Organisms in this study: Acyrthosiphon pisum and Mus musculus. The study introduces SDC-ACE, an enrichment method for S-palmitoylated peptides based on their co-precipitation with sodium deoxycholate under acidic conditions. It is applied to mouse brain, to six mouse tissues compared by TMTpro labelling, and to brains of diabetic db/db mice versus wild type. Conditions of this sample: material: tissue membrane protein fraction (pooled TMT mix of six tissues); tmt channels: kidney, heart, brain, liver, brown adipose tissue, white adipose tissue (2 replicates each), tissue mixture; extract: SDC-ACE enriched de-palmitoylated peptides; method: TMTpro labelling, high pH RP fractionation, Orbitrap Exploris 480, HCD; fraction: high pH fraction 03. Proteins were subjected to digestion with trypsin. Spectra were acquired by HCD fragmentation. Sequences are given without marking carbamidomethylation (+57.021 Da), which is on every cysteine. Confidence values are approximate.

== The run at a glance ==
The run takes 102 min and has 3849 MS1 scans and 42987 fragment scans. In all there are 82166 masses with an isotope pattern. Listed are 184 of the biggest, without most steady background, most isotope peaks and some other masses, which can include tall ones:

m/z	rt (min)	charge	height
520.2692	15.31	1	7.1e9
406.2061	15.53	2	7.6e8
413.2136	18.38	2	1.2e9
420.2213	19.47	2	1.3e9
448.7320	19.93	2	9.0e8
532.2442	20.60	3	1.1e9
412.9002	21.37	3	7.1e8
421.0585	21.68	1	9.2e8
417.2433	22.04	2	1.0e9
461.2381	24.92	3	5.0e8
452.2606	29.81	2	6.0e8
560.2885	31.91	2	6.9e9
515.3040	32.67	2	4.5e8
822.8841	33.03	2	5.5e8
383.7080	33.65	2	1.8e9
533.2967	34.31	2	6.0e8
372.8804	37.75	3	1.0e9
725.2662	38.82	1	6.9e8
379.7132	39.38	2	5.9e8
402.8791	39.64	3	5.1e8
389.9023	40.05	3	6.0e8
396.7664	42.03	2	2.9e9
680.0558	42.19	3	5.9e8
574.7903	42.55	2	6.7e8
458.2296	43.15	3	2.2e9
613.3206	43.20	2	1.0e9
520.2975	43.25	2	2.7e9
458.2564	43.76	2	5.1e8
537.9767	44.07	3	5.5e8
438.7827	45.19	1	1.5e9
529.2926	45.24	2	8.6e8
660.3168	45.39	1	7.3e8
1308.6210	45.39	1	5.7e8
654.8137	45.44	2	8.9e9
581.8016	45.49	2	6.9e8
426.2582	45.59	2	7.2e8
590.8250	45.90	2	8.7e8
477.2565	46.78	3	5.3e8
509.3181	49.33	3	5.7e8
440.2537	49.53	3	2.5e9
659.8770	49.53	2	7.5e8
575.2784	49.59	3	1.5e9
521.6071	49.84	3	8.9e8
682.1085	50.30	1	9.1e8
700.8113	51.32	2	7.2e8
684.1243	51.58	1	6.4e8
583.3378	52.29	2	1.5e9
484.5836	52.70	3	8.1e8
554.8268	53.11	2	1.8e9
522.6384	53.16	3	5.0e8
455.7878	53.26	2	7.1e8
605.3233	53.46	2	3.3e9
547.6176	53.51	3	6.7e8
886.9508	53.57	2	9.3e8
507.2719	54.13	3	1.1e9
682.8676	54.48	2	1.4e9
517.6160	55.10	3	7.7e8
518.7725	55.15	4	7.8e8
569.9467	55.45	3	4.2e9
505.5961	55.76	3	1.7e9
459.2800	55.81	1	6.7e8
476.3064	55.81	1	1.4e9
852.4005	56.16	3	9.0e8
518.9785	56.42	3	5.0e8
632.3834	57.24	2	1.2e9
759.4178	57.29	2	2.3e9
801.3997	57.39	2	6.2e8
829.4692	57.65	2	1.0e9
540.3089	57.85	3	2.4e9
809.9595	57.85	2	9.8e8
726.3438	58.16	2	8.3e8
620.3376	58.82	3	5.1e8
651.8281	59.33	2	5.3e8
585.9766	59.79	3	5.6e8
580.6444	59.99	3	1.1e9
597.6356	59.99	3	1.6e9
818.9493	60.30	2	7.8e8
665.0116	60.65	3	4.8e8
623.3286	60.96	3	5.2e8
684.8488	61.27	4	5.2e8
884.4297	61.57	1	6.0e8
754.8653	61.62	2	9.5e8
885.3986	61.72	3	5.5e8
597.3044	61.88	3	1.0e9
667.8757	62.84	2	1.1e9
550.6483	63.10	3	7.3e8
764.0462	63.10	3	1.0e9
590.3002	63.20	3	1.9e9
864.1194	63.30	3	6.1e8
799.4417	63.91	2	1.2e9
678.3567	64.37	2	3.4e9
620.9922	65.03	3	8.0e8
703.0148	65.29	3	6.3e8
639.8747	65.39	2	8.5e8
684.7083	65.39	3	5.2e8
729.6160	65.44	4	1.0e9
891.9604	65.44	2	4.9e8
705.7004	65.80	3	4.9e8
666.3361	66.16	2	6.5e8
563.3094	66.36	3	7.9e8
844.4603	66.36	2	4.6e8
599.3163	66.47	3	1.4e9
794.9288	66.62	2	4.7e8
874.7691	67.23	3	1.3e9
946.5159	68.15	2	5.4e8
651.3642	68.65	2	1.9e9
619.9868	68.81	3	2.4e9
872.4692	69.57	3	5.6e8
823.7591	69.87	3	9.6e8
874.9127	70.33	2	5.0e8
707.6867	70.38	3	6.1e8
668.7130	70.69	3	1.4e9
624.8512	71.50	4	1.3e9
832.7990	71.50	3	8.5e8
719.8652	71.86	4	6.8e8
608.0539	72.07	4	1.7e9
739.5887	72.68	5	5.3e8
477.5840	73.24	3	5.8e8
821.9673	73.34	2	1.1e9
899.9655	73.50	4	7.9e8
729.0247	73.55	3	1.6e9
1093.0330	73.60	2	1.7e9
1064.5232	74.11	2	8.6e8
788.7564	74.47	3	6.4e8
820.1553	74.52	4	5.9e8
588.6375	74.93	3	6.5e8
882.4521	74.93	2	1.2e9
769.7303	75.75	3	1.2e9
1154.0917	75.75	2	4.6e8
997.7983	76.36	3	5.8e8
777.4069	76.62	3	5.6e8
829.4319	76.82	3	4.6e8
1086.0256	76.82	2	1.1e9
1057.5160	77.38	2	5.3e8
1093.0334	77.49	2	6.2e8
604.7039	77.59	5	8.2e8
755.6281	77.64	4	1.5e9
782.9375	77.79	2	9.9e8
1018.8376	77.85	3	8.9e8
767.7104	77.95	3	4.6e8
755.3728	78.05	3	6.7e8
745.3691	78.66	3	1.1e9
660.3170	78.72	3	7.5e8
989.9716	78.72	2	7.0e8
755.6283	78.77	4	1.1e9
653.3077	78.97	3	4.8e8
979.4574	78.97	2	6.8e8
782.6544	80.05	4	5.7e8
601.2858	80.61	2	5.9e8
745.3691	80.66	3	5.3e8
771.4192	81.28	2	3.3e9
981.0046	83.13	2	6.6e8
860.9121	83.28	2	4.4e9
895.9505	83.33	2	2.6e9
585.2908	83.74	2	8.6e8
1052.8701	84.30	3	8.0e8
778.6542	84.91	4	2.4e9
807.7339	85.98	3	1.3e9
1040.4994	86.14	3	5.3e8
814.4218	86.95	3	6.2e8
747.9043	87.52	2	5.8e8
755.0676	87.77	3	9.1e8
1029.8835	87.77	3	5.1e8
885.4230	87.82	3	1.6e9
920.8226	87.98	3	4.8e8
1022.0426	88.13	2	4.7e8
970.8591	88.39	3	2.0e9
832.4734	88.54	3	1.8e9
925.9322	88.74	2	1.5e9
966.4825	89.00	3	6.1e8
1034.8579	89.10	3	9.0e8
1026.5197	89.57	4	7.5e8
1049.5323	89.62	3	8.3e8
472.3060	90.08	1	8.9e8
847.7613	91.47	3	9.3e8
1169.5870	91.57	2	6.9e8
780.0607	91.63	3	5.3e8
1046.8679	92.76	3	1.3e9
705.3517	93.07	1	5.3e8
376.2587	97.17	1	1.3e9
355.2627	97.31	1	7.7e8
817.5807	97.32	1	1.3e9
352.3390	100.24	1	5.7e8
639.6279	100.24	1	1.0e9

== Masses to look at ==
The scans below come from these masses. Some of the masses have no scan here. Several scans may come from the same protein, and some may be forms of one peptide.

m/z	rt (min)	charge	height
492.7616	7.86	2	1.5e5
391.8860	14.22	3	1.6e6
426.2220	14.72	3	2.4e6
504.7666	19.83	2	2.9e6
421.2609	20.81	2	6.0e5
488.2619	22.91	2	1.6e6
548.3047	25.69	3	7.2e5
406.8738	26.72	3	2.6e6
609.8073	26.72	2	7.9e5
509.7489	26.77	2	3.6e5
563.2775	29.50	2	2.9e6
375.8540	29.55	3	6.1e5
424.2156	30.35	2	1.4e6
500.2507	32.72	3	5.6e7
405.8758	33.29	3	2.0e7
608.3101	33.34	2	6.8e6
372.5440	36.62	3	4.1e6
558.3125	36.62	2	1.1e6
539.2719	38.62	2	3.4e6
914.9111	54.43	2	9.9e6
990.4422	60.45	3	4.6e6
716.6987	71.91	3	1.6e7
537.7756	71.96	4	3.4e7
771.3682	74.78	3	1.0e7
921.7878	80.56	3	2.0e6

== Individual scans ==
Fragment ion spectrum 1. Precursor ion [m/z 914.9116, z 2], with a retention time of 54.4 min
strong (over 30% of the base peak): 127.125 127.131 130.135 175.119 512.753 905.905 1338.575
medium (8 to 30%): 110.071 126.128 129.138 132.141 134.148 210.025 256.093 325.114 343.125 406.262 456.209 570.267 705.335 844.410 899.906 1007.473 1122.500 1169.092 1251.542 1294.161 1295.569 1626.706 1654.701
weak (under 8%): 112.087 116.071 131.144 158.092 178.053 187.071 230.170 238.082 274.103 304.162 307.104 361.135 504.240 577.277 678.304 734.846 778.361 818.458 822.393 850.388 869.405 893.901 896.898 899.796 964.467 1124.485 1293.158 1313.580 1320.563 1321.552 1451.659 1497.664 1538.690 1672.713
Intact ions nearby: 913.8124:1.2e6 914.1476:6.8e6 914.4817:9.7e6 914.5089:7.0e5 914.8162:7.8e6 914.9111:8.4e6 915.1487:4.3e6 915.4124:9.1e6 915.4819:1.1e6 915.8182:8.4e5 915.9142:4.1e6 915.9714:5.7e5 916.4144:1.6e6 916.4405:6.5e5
First choice: [+42.0106]-GSSSLSEDYRQCLER [99%]
Protein: Spermatogenesis-associated protein 2-like protein (Spata2l, Q8BNN1)
Marked peaks: y7(2+) = 512.753; y1 = 175.119; y10-17 = 1338.575; precursor-18(2+) = 905.905; b4-18 = 343.125; y5 = 705.335; y8-17 = 1122.500; y7-17 = 1007.473; b3-18 = 256.093; y9-17 = 1251.542; b14 = 1654.701; y8(2+) = 570.267; b5-18 = 456.209; a14 = 1626.706; y6-17 = 844.410; y11-17 = 1451.659; y4 = 577.277; b4 = 361.135; b2 = 187.071; y12-17 = 1538.690; b10 = 1124.485; y2 = 304.162; b3 = 274.103; immonium R-17 = 112.087; y1-17 = 158.092; y11(2+) = 734.846; y10(2+) = 678.304; y12(2+) = 778.361; y7-17(2+) = 504.240

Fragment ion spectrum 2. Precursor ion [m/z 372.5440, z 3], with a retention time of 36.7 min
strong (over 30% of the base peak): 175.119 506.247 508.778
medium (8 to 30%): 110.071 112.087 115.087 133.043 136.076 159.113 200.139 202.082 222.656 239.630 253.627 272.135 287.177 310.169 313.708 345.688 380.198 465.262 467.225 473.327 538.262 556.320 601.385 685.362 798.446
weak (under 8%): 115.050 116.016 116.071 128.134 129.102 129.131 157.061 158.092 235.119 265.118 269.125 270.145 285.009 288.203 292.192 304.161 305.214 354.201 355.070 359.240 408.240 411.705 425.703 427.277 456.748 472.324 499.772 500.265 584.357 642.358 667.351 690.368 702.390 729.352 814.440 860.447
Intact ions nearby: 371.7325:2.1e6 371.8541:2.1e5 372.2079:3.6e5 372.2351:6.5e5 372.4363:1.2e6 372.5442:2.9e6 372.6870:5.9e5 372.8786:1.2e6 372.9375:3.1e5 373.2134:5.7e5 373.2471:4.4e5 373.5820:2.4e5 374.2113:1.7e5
First choice: VSNLEERLR [99%]
Protein: Noelin (Olfm1, O88998)
Marked peaks: y8(2+) = 508.778; y1 = 175.119; y7(2+) = 465.262; y5-17 = 685.362; int. SN = 202.082; y4-17 = 556.320; y6-17 = 798.446; y4(2+) = 287.177; a2 = 159.113; y3(2+) = 222.656; immonium R-17 = 112.087; y6(2+) = 408.240; y7-17(2+) = 456.748; y2 = 288.203; y1-17 = 158.092; y3-17 = 427.277; y8-18(2+) = 499.772; y5 = 702.390; y8-17(2+) = 500.265
Probable co-eluting peptide: RDPHLACVAYER, 4+, precursor 372.44. Ions: b2 = 272.135; y2 = 304.161; y3 = 467.225; b4 = 506.247; y4 = 538.262; b6 = 690.368

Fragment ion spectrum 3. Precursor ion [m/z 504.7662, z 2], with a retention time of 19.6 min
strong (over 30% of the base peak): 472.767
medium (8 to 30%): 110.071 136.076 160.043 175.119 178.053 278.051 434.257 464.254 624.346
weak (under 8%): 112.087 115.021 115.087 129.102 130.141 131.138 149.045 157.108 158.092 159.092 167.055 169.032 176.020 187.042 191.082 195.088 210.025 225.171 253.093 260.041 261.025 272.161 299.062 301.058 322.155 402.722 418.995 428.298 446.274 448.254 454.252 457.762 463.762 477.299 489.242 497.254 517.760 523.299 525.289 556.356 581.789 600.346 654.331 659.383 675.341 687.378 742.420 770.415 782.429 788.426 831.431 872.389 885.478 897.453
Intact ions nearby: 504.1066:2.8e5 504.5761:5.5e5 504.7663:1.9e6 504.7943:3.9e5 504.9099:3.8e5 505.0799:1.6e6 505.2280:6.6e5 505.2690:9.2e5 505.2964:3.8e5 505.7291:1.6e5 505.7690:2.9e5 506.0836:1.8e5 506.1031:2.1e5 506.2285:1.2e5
First choice: RLSVGSSM[+15.9949]R [90%]
Protein: Large neutral amino acids transporter small subunit 4 (Slc43a2, Q8CGA3)
Marked peaks: precursor-64(2+) = 472.767; y1 = 175.119; y8-64 = 788.426; y7-64 = 675.341; b7 = 687.378; a7 = 659.383; b8-64 = 770.415; y1-17 = 158.092; y2 = 322.155; immonium R-17 = 112.087; y1-18 = 157.108; b6 = 600.346; y5-64 = 489.242
Probable co-eluting peptide: YWAGHDKEAAAHR, 3+, precursor 504.58. Ions: y4 = 454.252; y5 = 525.289; y6 = 654.331; y7 = 782.429; y8 = 897.453

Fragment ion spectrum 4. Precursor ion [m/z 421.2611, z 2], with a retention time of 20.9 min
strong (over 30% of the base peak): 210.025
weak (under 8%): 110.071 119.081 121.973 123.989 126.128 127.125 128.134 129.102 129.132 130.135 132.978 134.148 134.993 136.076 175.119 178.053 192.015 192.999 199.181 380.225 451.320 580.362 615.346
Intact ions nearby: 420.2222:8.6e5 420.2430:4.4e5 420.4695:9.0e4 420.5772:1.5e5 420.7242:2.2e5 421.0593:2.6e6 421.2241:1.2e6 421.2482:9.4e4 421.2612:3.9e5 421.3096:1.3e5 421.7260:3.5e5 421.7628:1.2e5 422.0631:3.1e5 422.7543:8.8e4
First choice: LIAGPDKK [60%]
Protein: Nicotinate phosphoribosyltransferase (Naprt, Q8CC86), if the peptide is right
Marked peaks: y6 = 615.346; a2 = 199.181; y1-18 = 129.102

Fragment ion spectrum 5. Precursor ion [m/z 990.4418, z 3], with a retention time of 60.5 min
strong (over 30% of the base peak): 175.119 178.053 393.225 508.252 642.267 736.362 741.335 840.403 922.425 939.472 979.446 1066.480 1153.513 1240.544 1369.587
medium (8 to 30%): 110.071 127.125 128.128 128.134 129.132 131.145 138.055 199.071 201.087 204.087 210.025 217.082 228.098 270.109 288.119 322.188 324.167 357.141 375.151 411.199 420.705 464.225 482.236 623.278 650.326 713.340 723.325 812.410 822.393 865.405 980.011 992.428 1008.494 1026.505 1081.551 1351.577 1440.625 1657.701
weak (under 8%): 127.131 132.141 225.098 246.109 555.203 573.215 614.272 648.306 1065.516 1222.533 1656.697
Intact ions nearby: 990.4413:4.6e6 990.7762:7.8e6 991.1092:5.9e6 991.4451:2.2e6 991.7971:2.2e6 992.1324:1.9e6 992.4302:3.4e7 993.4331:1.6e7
First choice: VSHSACVVVSGTESEAESSSGGELDDAFR [99%]
Protein: Obscurin (Obscn, A2AAJ9)
Marked peaks: b8 = 840.403; b7 = 741.335; y12 = 1240.544; y9 = 979.446; y10 = 1066.480; b9 = 939.472; y11 = 1153.513; y3 = 393.225; y4 = 508.252; b6 = 642.267; y13 = 1369.587; y6 = 736.362; y8 = 922.425; y1 = 175.119; y14 = 1440.625; y5 = 623.278; int. ES = 217.082; immonium H = 110.071; a7 = 713.340; int. GTE = 288.119; int. EA = 201.087; b5 = 482.236; int. SGT-18 = 228.098; b10 = 1026.505; b5-18 = 464.225; int. ES-18 = 199.071; y7 = 865.405; b8-18 = 822.393; b3 = 324.167; a8 = 812.410; int. GTE-18 = 270.109; y16 13C = 1657.701; b7-18 = 723.325; y2 = 322.188; b4 = 411.199; y13-18 = 1351.577; b10-18 = 1008.494; b8(2+) = 420.705; int. SGTE = 375.151; y16 = 1656.697; a6 = 614.272; y12-18 = 1222.533; int. SGT = 246.109; b11-18 = 1065.516; b13-18(2+) = 648.306; int. SH = 225.098

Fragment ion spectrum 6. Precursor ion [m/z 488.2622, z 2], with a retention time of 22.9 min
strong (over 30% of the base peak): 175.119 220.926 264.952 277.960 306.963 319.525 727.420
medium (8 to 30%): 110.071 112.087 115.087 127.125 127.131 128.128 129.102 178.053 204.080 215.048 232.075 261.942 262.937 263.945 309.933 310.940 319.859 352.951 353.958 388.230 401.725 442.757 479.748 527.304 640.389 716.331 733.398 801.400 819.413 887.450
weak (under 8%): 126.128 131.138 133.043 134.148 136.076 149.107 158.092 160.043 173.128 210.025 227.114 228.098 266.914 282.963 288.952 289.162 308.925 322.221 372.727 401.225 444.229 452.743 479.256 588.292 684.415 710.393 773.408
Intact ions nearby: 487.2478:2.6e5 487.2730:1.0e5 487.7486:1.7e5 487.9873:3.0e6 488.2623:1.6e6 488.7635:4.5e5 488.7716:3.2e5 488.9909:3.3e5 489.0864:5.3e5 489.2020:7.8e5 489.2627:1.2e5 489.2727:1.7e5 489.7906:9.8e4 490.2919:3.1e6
First choice: ACSLRVNR [99%]
Protein: COMM domain-containing protein 4 (Commd4, Q9CQ02)
Marked peaks: y6-17 = 727.420; y1 = 175.119; y5-17 = 640.389; y3 = 388.230; y4-17 = 527.304; immonium R-17 = 112.087; precursor-17(2+) = 479.748; b7 = 801.400; b2 = 232.075; y7-17 = 887.450; a2 = 204.080; y6(2+) = 372.727; immonium C(cam) = 133.043; y7(2+) = 452.743; y1-17 = 158.092; y7-17(2+) = 444.229; y2 = 289.162; b5 = 588.292; a7 = 773.408; precursor-18(2+) = 479.256

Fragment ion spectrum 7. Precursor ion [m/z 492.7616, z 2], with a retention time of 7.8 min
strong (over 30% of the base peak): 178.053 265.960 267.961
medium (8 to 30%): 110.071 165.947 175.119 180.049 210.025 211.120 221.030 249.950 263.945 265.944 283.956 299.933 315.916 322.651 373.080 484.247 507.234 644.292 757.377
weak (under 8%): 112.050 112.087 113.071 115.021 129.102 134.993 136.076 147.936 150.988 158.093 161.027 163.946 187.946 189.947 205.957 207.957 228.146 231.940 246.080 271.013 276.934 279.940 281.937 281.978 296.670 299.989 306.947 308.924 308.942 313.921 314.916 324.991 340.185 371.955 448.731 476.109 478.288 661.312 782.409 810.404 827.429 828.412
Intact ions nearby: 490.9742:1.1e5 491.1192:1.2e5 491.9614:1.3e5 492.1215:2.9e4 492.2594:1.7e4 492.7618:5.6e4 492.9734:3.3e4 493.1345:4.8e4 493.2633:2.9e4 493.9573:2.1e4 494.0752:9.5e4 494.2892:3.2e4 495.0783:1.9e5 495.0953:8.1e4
First choice: ARIHNSMR [90%]
Protein: Acyl-Coenzyme A dehydrogenase family, member 12 (Acad12, D3Z7X0)
Marked peaks: immonium H = 110.071; y5 = 644.292; y1 = 175.119; y6 = 757.377; precursor-17(2+) = 484.247; y5(2+) = 322.651; b2-17 = 211.120; y4 = 507.234; b5(2+) = 296.670; a7 = 782.409; b6(2+) = 340.185; b7 = 810.404; y7-17(2+) = 448.731; b4 = 478.288; b2 = 228.146; y1-17 = 158.093; immonium R-17 = 112.087

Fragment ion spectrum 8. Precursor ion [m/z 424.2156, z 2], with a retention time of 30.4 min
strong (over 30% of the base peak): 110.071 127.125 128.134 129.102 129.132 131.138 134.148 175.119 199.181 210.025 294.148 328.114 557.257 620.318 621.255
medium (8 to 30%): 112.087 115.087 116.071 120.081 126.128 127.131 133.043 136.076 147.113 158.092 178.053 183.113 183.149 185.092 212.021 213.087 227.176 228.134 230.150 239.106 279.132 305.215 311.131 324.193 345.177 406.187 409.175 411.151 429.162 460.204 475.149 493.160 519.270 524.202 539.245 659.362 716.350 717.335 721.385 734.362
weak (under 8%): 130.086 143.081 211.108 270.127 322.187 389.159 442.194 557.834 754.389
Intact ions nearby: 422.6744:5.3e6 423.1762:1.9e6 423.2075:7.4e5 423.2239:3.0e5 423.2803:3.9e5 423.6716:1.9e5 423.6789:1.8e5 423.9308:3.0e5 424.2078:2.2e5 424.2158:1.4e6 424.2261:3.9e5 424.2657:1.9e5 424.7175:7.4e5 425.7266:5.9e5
First choice: LLPDDM[+15.9949]K [85%]
Protein: Long-chain-fatty-acid--CoA ligase 5 (Acsl5, Q8JZR0)
Marked peaks: a2 = 199.181; y5-64 = 557.257; y5 = 621.255; int. PDD = 328.114; y1-18 = 129.102; y2 = 294.148; y5(2+) = 311.131; y2-64 = 230.150; y4-64 = 460.204; y4 = 524.202; y3-64 = 345.177; y5-64(2+) = 279.132; y3 = 409.175; b2 = 227.176; int. PDDM[+15.9949] = 475.149; y1 = 147.113; y1-17 = 130.086

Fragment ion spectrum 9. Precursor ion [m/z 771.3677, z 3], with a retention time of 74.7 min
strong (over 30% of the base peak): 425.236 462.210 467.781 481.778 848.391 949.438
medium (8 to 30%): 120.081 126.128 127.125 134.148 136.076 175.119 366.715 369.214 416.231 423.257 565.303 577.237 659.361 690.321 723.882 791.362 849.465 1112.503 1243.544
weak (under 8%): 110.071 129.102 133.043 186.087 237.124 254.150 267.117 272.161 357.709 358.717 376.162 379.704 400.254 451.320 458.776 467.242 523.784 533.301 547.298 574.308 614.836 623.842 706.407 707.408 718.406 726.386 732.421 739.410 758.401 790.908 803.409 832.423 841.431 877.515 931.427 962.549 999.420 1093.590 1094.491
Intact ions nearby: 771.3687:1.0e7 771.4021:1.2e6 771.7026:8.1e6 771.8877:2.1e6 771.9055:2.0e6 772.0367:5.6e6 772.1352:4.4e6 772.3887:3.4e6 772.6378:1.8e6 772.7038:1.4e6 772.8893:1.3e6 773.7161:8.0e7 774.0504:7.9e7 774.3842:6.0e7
First choice: unidentified

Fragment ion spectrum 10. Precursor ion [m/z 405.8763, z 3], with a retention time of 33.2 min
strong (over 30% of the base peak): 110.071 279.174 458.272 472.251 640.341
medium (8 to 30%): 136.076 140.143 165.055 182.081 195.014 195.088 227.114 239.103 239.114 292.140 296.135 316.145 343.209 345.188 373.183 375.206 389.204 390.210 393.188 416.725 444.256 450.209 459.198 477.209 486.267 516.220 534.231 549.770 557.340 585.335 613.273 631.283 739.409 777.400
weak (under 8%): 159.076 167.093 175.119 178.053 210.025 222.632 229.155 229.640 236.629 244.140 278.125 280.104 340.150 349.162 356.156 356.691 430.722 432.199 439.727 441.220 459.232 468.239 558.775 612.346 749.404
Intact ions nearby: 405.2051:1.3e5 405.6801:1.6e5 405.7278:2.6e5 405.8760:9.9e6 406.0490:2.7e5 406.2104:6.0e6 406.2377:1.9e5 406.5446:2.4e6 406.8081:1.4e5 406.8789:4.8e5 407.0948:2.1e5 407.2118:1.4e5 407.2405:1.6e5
First choice: VSRELPGHTGY [99%]
Protein: Guanine nucleotide-binding protein G(I)/G(S)/G(T) subunit beta-2 (Gnb2, P62880) (or a close relative)
Marked peaks: immonium H = 110.071; b4 = 472.251; y6 = 631.283; immonium Y = 136.076; int. SREL = 486.267; a4 = 444.256; a5 = 557.340; int. PGH = 292.140; int. SRE = 373.183; y1 = 182.081; y6-18 = 613.273; b5 = 585.335; b3 = 343.209; y4-18 = 459.198; y10-18(2+) = 549.770; y4 = 477.209; y2 = 239.103; int. PGHT = 393.188; int. GHT = 296.135; b7 = 739.409; y6(2+) = 316.145; y5 = 534.231; y5-18 = 516.220; int. PGHTG = 450.209; y10(2+) = 558.775; b4(2+) = 236.629; y3 = 340.150; int. GHT-18 = 278.125

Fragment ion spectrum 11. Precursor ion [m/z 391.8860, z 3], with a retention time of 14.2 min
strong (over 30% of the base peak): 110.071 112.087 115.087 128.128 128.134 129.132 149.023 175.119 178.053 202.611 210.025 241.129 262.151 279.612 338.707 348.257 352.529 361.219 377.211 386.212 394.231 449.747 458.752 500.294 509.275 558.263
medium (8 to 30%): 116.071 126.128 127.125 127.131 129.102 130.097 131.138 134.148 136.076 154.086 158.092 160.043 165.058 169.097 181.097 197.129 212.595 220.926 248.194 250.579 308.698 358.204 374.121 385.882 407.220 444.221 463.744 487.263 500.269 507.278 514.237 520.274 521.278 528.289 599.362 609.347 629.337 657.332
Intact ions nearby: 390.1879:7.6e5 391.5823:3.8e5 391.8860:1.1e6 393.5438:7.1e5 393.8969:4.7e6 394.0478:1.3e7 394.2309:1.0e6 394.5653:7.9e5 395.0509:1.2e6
First choice: TREGNVRVSR [99%]
Protein: Guanine nucleotide-binding protein G(I)/G(S)/G(T) subunit beta-2 (Gnb2, P62880) (or a close relative)
Marked peaks: y8(2+) = 458.752; b5 = 558.263; y3 = 361.219; y1 = 175.119; y7(2+) = 394.231; y4-17 = 500.294; immonium R-17 = 112.087; y2 = 262.151; b2-17 = 241.129; y8-18(2+) = 449.747; precursor-17(3+) = 386.212; precursor-18(3+) = 385.882; y9-17(2+) = 528.289; b7(2+) = 407.220; a6 = 629.337; y5-17 = 599.362; b6 = 657.332; y1-17 = 158.092; b4 = 444.221; y9(3+) = 358.204; y5(2+) = 308.698; b9(2+) = 500.269

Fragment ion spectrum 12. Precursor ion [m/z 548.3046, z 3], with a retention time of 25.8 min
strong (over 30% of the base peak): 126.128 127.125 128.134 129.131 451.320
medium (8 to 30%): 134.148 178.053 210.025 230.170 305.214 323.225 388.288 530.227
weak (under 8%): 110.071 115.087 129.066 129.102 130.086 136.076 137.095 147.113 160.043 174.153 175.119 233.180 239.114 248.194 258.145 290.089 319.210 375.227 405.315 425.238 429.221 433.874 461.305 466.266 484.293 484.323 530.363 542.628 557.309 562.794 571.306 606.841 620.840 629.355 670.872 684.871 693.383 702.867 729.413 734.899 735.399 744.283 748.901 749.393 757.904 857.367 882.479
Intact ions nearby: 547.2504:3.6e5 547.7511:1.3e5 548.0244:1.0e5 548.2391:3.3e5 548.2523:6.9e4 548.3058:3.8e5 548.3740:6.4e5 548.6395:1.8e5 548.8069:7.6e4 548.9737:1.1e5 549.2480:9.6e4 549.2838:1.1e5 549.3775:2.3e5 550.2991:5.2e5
First choice: RSANTQVVREVQQK [80%]
Protein: Rho GTPase-activating protein 1 (Arhgap1, Q5FWK3), if the peptide is right
Marked peaks: y1-18 = 129.102; b12(2+) = 684.871; b10(2+) = 571.306; y8-18(2+) = 484.293; y13-18(2+) 13C = 735.399; b11(2+) = 620.840; precursor-17(3+) = 542.628; y1-17 = 130.086; y13-18(2+) = 734.899; y2-17 = 258.145; y1 = 147.113; b10-17(2+) = 562.794; b4 = 429.221; b13(2+) = 748.901

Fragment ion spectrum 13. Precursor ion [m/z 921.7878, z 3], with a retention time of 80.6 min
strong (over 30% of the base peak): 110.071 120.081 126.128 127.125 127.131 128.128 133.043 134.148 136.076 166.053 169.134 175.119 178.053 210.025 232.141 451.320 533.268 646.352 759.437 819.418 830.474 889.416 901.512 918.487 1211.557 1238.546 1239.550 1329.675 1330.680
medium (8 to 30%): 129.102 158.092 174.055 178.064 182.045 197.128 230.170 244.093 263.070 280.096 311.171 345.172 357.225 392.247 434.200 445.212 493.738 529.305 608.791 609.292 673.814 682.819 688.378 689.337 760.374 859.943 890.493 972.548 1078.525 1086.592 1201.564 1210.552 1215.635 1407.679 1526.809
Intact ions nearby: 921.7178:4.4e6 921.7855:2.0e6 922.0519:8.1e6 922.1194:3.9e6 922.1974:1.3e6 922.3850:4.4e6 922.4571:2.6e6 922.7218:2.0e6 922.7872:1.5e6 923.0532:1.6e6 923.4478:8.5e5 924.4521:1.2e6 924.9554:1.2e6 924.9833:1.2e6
First choice: TVRPFSMVCCPVNENAAALIVSDGR [99%]
Protein: WD repeat-containing protein 11 (Wdr11, Q8K1X1)
Marked peaks: y2 = 232.141; immonium C(cam) = 133.043; y9 = 901.512; y1 = 175.119; y5 = 533.268; y6 = 646.352; y8 = 830.474; immonium F = 120.081; b8 = 918.487; y13 13C = 1330.680; y13 = 1329.675; b10 13C = 1239.550; b7 = 819.418; a10 13C = 1211.557; y7 = 759.437; b10 = 1238.546; a10 = 1210.552; y11 = 1086.592; b9 = 1078.525; a8 = 890.493; y4 = 434.200; y10 = 972.548; y12 = 1215.635; int. PVN = 311.171; b3 = 357.225; y1-17 = 158.092; b6 = 688.378

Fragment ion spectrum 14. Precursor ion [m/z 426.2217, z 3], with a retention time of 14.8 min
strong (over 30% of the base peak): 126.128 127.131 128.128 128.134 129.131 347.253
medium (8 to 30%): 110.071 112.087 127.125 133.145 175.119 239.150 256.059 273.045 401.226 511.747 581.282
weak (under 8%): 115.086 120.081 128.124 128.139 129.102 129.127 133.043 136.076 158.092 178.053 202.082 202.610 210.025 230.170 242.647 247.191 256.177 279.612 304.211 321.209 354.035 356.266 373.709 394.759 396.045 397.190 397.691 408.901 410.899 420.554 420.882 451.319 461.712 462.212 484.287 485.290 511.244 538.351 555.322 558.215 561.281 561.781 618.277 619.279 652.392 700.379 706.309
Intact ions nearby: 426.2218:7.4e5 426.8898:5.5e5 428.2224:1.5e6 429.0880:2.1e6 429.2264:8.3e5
First choice: VRVEASGCSRR [90%]
Protein: Obscurin (Obscn, A2AAJ9)
Marked peaks: y1 = 175.119; b2-17 = 239.150; immonium R-17 = 112.087; y3-17 = 401.226; b2 = 256.177; b4 = 484.287; b5 = 555.322; immonium C(cam) = 133.043; y5-17 = 618.277; y9(2+) = 511.244; b2-17(2+) = 120.081; y8(2+) = 461.712; y7(2+) = 397.190; b4(2+) = 242.647; y1-17 = 158.092

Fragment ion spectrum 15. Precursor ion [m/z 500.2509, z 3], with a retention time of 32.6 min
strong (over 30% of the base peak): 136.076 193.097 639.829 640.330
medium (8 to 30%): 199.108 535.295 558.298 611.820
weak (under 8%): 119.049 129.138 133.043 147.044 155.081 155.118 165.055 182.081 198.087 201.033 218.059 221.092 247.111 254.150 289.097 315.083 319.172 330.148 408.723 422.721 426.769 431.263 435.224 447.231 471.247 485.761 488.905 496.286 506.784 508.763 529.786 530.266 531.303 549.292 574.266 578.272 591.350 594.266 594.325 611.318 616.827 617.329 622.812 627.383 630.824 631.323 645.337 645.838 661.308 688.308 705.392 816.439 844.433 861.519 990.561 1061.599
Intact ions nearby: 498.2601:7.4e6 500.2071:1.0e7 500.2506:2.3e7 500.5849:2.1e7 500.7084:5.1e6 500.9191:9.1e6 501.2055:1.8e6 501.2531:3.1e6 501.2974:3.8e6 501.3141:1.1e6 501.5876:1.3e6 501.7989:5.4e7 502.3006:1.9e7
First choice: unassigned

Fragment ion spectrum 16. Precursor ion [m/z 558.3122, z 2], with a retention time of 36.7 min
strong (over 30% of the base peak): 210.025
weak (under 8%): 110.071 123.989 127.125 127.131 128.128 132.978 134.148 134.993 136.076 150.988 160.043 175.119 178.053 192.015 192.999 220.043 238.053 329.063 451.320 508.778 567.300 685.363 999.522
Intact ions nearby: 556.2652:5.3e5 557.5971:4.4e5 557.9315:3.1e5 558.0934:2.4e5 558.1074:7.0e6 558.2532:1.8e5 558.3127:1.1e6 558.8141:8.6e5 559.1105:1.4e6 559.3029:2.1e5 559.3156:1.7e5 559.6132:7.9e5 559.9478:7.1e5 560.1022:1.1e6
First choice: VSNLEERLR [90%]
Protein: Noelin (Olfm1, O88998)
Marked peaks: y1 = 175.119; y8-17 = 999.522; y8(2+) = 508.778; y5-17 = 685.363

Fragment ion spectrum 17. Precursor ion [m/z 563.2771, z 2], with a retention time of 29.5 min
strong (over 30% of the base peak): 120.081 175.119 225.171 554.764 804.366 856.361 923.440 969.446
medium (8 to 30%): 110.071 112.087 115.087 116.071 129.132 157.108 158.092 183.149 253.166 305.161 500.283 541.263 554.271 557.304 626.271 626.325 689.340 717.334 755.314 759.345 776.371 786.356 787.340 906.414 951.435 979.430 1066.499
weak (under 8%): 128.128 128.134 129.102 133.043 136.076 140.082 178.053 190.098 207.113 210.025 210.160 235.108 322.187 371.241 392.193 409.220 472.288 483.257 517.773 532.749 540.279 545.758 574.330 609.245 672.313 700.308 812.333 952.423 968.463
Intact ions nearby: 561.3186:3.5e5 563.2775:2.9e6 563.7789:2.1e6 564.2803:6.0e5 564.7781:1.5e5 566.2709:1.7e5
First choice: RLTEGCSFR [99%]
Protein: Small ribosomal subunit protein eS27 (Rps27, Q6ZWU9) (or a close relative)
Marked peaks: precursor-17(2+) = 554.764; immonium F = 120.081; y1 = 175.119; y7 = 856.361; y8 = 969.446; a8 = 923.440; b7 = 804.366; y5 = 626.271; a7 = 776.371; immonium R-17 = 112.087; y1-17 = 158.092; b6 = 717.334; b5 = 557.304; y1-18 = 157.108; b4 = 500.283; b8 = 951.435; y6 = 755.314; b7-18 = 786.356; a6 = 689.340; y2-17 = 305.161; b7-17 = 787.340; precursor-18(2+) = 554.271; b2-17 = 253.166; int. SF-28 = 207.113; y8-17 = 952.423; immonium C(cam) = 133.043; a4 = 472.288; y2 = 322.187; b6-17 = 700.308; int. SF = 235.108; y3-17 = 392.193; y3 = 409.220; b3 = 371.241; b5-17 = 540.279; b4-17 = 483.257; y5-17 = 609.245

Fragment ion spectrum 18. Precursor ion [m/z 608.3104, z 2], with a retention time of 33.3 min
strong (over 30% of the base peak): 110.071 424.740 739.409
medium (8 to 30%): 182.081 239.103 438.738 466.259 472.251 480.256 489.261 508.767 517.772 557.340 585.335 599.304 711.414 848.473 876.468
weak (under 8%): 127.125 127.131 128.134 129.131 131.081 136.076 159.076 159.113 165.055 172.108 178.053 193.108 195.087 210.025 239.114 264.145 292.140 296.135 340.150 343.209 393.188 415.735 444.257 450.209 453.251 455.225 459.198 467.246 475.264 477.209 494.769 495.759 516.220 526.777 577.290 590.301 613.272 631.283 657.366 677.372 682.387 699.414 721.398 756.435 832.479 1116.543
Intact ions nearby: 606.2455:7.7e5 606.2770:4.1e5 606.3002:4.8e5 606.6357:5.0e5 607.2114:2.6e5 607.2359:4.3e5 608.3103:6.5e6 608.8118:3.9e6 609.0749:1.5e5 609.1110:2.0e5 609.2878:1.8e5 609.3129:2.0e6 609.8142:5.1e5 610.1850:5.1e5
The same neutral mass as scan 10, in a different charge state and at about the same time. Shared peaks include scan 10's b4, b5, b7, y1, y2, y3, y4 and y6.
First choice: VSRELPGHTGY [99%]
Protein: Guanine nucleotide-binding protein G(I)/G(S)/G(T) subunit beta-2 (Gnb2, P62880) (or a close relative)
Marked peaks: b7 = 739.409; immonium H = 110.071; b5 = 585.335; precursor-18(2+) = 599.304; a8 = 848.473; a7 = 711.414; b8(2+) = 438.738; b8 = 876.468; a5 = 557.340; b10(2+) = 517.772; y1 = 182.081; b9(2+) = 489.261; b4 = 472.251; b9-18(2+) = 480.256; y2 = 239.103; b10-18(2+) = 508.767; y4-18 = 459.198; y6-18 = 613.272; int. TG = 159.076; immonium Y = 136.076; y6 = 631.283; int. HT = 239.114; b6 = 682.387; a4 = 444.257; b3 = 343.209; y4 = 477.209; int. GH = 195.087; y3 = 340.150; int. TG-28 = 131.081; int. PGH = 292.140; b7-18 = 721.398; int. GHT = 296.135; b4-17 = 455.225; y5-18 = 516.220; y10 = 1116.543; int. PGHTG = 450.209; int. PGHT = 393.188; a2 = 159.113

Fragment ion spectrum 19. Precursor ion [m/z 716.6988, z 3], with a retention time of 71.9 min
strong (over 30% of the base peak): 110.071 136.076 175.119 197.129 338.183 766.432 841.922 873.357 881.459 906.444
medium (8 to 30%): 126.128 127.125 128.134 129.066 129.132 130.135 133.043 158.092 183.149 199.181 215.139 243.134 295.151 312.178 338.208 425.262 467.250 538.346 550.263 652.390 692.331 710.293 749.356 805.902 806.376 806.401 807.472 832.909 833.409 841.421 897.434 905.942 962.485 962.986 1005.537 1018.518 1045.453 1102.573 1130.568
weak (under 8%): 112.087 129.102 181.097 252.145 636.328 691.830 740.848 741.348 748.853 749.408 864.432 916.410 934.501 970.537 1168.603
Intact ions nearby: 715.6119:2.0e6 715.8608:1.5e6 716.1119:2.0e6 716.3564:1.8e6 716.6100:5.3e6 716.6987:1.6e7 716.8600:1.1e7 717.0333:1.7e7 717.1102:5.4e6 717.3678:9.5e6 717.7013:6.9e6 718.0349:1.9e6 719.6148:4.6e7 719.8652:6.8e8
First choice: [-17.0265]-QILEALRYCHDNNIIHR [99%]
Protein: Peripheral plasma membrane protein CASK (Cask, O70589)
Marked peaks: immonium H = 110.071; y1 = 175.119; y14(2+) 13C = 906.444; y13(2+) 13C = 841.922; y6 = 766.432; y7 = 881.459; a2 = 197.129; immonium Y = 136.076; y13(2+) = 841.421; y14(2+) = 905.942; y3 = 425.262; y15(2+) 13C = 962.986; int. LE = 243.134; b9 = 1130.568; y14-17(2+) = 897.434; y2 = 312.178; b3 = 338.208; y5 = 652.390; y13-17(2+) 13C = 833.409; a9 = 1102.573; y4 = 538.346; y11(2+) = 749.356; b7 = 807.472; y2-17 = 295.151; y12(2+) 13C = 806.401; y15(2+) = 962.485; y13-17(2+) = 832.909; y8 = 1018.518; b4 = 467.250; b11(2+) 13C = 692.331; y12(2+) = 805.902; immonium C(cam) = 133.043; y1-17 = 158.092; int. LE-28 = 215.139; b11(2+) = 691.830; y6-17 = 749.408; b12(2+) = 748.853; b8 = 970.537; immonium R-17 = 112.087; y7-17 = 864.432; y11-17(2+) 13C = 741.348; y11-17(2+) = 740.848

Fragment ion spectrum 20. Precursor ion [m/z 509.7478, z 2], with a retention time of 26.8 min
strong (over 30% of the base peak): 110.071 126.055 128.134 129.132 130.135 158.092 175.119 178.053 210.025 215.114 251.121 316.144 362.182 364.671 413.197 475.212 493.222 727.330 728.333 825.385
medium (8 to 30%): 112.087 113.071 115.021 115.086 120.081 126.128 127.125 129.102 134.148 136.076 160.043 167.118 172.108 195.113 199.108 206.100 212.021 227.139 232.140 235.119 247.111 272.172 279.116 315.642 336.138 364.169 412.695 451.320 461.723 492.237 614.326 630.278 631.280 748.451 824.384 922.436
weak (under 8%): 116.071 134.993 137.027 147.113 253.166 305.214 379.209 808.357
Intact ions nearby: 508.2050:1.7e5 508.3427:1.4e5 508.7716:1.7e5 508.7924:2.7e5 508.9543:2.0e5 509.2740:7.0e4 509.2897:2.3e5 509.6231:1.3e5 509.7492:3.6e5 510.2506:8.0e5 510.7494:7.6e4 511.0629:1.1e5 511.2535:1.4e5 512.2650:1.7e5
First choice: PPPPHACSR [98%]
Protein: Solute carrier family 23 member 3 (Slc23a3, Q60850)
Marked peaks: y1 = 175.119; immonium H = 110.071; y4 = 493.222; y6 = 727.330; y1-17 = 158.092; y4-18 = 475.212; y5(2+) = 315.642; immonium R-17 = 112.087; y7(2+) = 412.695; y7 = 824.384; y6(2+) = 364.169; a2 = 167.118; b2 = 195.113; y5 = 630.278; y4(2+) = 247.111

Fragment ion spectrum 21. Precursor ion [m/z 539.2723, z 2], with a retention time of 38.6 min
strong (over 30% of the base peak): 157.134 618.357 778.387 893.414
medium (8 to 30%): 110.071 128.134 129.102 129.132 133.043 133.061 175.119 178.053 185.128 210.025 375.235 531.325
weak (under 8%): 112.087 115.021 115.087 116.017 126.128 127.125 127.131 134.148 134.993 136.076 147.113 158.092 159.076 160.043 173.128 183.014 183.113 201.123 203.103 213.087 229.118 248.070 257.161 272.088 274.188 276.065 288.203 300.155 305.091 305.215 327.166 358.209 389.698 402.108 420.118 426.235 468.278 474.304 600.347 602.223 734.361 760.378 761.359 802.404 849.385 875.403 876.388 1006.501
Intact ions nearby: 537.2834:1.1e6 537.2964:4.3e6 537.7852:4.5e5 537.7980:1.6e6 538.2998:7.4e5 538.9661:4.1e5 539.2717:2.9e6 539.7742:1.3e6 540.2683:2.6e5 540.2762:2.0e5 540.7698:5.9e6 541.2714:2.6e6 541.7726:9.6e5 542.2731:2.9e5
First choice: ALDCSGVTVR [99%]
Protein: Nicotinate phosphoribosyltransferase (Naprt, Q8CC86)
Marked peaks: y8 = 893.414; a2 = 157.134; y7 = 778.387; y6 = 618.357; y5 = 531.325; y1 = 175.119; b2 = 185.128; y3 = 375.235; immonium C(cam) = 133.043; b3 = 300.155; y8-18 = 875.403; int. LD = 229.118; int. VT = 201.123; int. DC = 276.065; y4 = 474.304; y3-17 = 358.209; int. CS = 248.070; y2 = 274.188; y8-17 = 876.388; y1-17 = 158.092; y2-17 = 257.161; int. VT-28 = 173.128; y7-17 = 761.359; y6-18 = 600.347; y9 = 1006.501; immonium R-17 = 112.087; y7-18 = 760.378; int. DCSG = 420.118; y7(2+) = 389.698; int. CSG = 305.091; int. VT-18 = 183.113

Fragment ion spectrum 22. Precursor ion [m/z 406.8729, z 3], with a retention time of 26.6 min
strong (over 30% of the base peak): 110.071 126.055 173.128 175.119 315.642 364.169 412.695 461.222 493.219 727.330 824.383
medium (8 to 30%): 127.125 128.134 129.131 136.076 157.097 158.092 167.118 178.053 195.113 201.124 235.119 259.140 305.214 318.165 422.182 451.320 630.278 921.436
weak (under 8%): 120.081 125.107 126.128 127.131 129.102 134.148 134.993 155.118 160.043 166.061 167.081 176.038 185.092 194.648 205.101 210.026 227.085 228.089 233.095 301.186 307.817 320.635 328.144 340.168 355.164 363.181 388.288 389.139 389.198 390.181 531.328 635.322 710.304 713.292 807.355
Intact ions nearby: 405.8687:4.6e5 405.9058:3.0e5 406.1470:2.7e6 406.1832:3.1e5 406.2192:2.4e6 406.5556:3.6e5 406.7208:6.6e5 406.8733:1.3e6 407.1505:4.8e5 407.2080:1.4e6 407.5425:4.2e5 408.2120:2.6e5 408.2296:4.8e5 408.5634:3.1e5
Compared with scan 20, this peptide measures about 200.12 Da heavier. The peaks in common include that scan's y1, y4, y5, y5(2+), y6, y6(2+), y7 and y7(2+).
First choice: LSPPPPHACSR [99%]
Protein: Solute carrier family 23 member 3 (Slc23a3, Q60850)
Marked peaks: y7(2+) = 412.695; y6 = 727.330; y7 = 824.383; y6(2+) = 364.169; y8(2+) = 461.222; y5(2+) = 315.642; y1 = 175.119; a2 = 173.128; y4 = 493.219; immonium H = 110.071; int. PP = 195.113; y5 = 630.278; y8 = 921.436; int. SP-28 = 157.097; b2 = 201.124; int. PP-28 = 167.118; y1-17 = 158.092; int. PH = 235.119; y3 = 422.182; int. SP-18 = 167.081; y7-17 = 807.355; y9(3+) = 340.168; int. SP = 185.092; y8(3+) = 307.817; y6-17 = 710.304; y6-18(2+) = 355.164

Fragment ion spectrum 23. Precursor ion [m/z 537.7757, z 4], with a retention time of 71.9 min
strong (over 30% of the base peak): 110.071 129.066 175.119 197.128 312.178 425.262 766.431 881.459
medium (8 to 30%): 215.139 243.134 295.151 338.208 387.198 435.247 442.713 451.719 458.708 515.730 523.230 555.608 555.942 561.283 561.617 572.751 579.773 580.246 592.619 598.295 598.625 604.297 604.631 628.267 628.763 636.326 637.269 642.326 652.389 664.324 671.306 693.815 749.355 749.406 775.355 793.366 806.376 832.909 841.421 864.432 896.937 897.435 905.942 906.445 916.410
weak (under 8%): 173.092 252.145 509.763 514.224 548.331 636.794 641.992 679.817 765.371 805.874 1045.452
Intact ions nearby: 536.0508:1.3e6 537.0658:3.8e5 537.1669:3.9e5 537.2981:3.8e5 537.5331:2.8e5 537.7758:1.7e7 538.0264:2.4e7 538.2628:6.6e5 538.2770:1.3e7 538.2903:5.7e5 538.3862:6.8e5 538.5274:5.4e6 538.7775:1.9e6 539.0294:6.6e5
The same neutral mass as scan 19, at another charge and at about the same time. Shared peaks include that scan's y2, y3, y5, y6, y7, y11(2+), y13(2+) and y14(2+).
First choice: [-17.0265]-QILEALRYCHDNNIIHR [99%]
Protein: Peripheral plasma membrane protein CASK (Cask, O70589)
Marked peaks: immonium H = 110.071; a2 = 197.128; y3 = 425.262; y1 = 175.119; y2 = 312.178; y6 = 766.431; y7 = 881.459; y14(2+) 13C = 906.445; y5 = 652.389; int. LE-28 = 215.139; int. LE = 243.134; y13(2+) = 841.421; y14(3+) 13C = 604.631; y14(3+) = 604.297; y14(2+) = 905.942; y13(3+) 13C = 561.617; y13(3+) = 561.283; y14-17(2+) = 897.435; y2-17 = 295.151; y15(3+) 13C = 642.326; b3 = 338.208; y7-17 = 864.432; y10(2+) = 671.306; b13(2+) 13C = 806.376; y11(2+) = 749.355; y14-18(2+) = 896.937; y6-17 = 749.406; y13-17(2+) = 832.909; b13(2+) = 805.874; y8(2+) = 509.763; y15(3+) = 641.992

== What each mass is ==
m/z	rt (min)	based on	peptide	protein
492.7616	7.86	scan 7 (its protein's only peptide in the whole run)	ARIHNSMR	Acad12 (rests on one peptide)
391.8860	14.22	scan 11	TREGNVRVSR	Gnb2 (or a close relative)
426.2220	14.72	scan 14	VRVEASGCSRR	Obscn
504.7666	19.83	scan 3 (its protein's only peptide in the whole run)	RLSVGSSM[+15.9949]R	Slc43a2 (rests on one peptide)
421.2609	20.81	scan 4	LIAGPDKK (uncertain)	Naprt, if the peptide is right
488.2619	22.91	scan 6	ACSLRVNR	Commd4
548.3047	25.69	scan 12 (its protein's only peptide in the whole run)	RSANTQVVREVQQK (uncertain)	Arhgap1, if the peptide is right (rests on one peptide)
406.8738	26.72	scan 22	LSPPPPHACSR	Slc23a3
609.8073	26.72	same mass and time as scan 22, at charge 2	LSPPPPHACSR	Slc23a3
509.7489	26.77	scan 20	PPPPHACSR	Slc23a3
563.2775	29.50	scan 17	RLTEGCSFR	Rps27 (or a close relative)
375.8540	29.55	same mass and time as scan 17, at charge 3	RLTEGCSFR	Rps27 (or a close relative)
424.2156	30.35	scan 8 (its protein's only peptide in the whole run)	LLPDDM[+15.9949]K	Acsl5 (rests on one peptide)
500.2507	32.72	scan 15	unknown	-
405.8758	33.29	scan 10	VSRELPGHTGY	Gnb2 (or a close relative)
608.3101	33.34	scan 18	VSRELPGHTGY	Gnb2 (or a close relative)
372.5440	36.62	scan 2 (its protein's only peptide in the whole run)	VSNLEERLR	Olfm1 (rests on one peptide)
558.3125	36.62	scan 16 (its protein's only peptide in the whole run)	VSNLEERLR	Olfm1 (rests on one peptide)
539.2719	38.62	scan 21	ALDCSGVTVR	Naprt
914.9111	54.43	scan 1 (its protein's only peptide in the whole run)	[+42.0106]-GSSSLSEDYRQCLER	Spata2l (rests on one peptide)
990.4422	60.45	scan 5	VSHSACVVVSGTESEAESSSGGELDDAFR	Obscn
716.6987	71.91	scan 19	[-17.0265]-QILEALRYCHDNNIIHR	Cask
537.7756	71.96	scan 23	[-17.0265]-QILEALRYCHDNNIIHR	Cask
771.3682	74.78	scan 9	unknown	-
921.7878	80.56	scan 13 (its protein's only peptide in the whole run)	TVRPFSMVCCPVNENAAALIVSDGR	Wdr11 (rests on one peptide)

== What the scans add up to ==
- Scans 5 and 14: 2 peptides of Obscurin (Obscn, A2AAJ9). These scans cover residues 1461-1471 and 5929-5957 of its 8886 residues.
- Scans 10, 11 and 18: 2 peptides of Guanine nucleotide-binding protein G(I)/G(S)/G(T) subunit beta-2 (Gnb2, P62880). These scans cover residues 128-145 of its 340 residues. Each could also come from a close relative.
- Scans 20 and 22: 2 peptides of Solute carrier family 23 member 3 (Slc23a3, Q60850). These scans cover residues 347-357 of its 611 residues.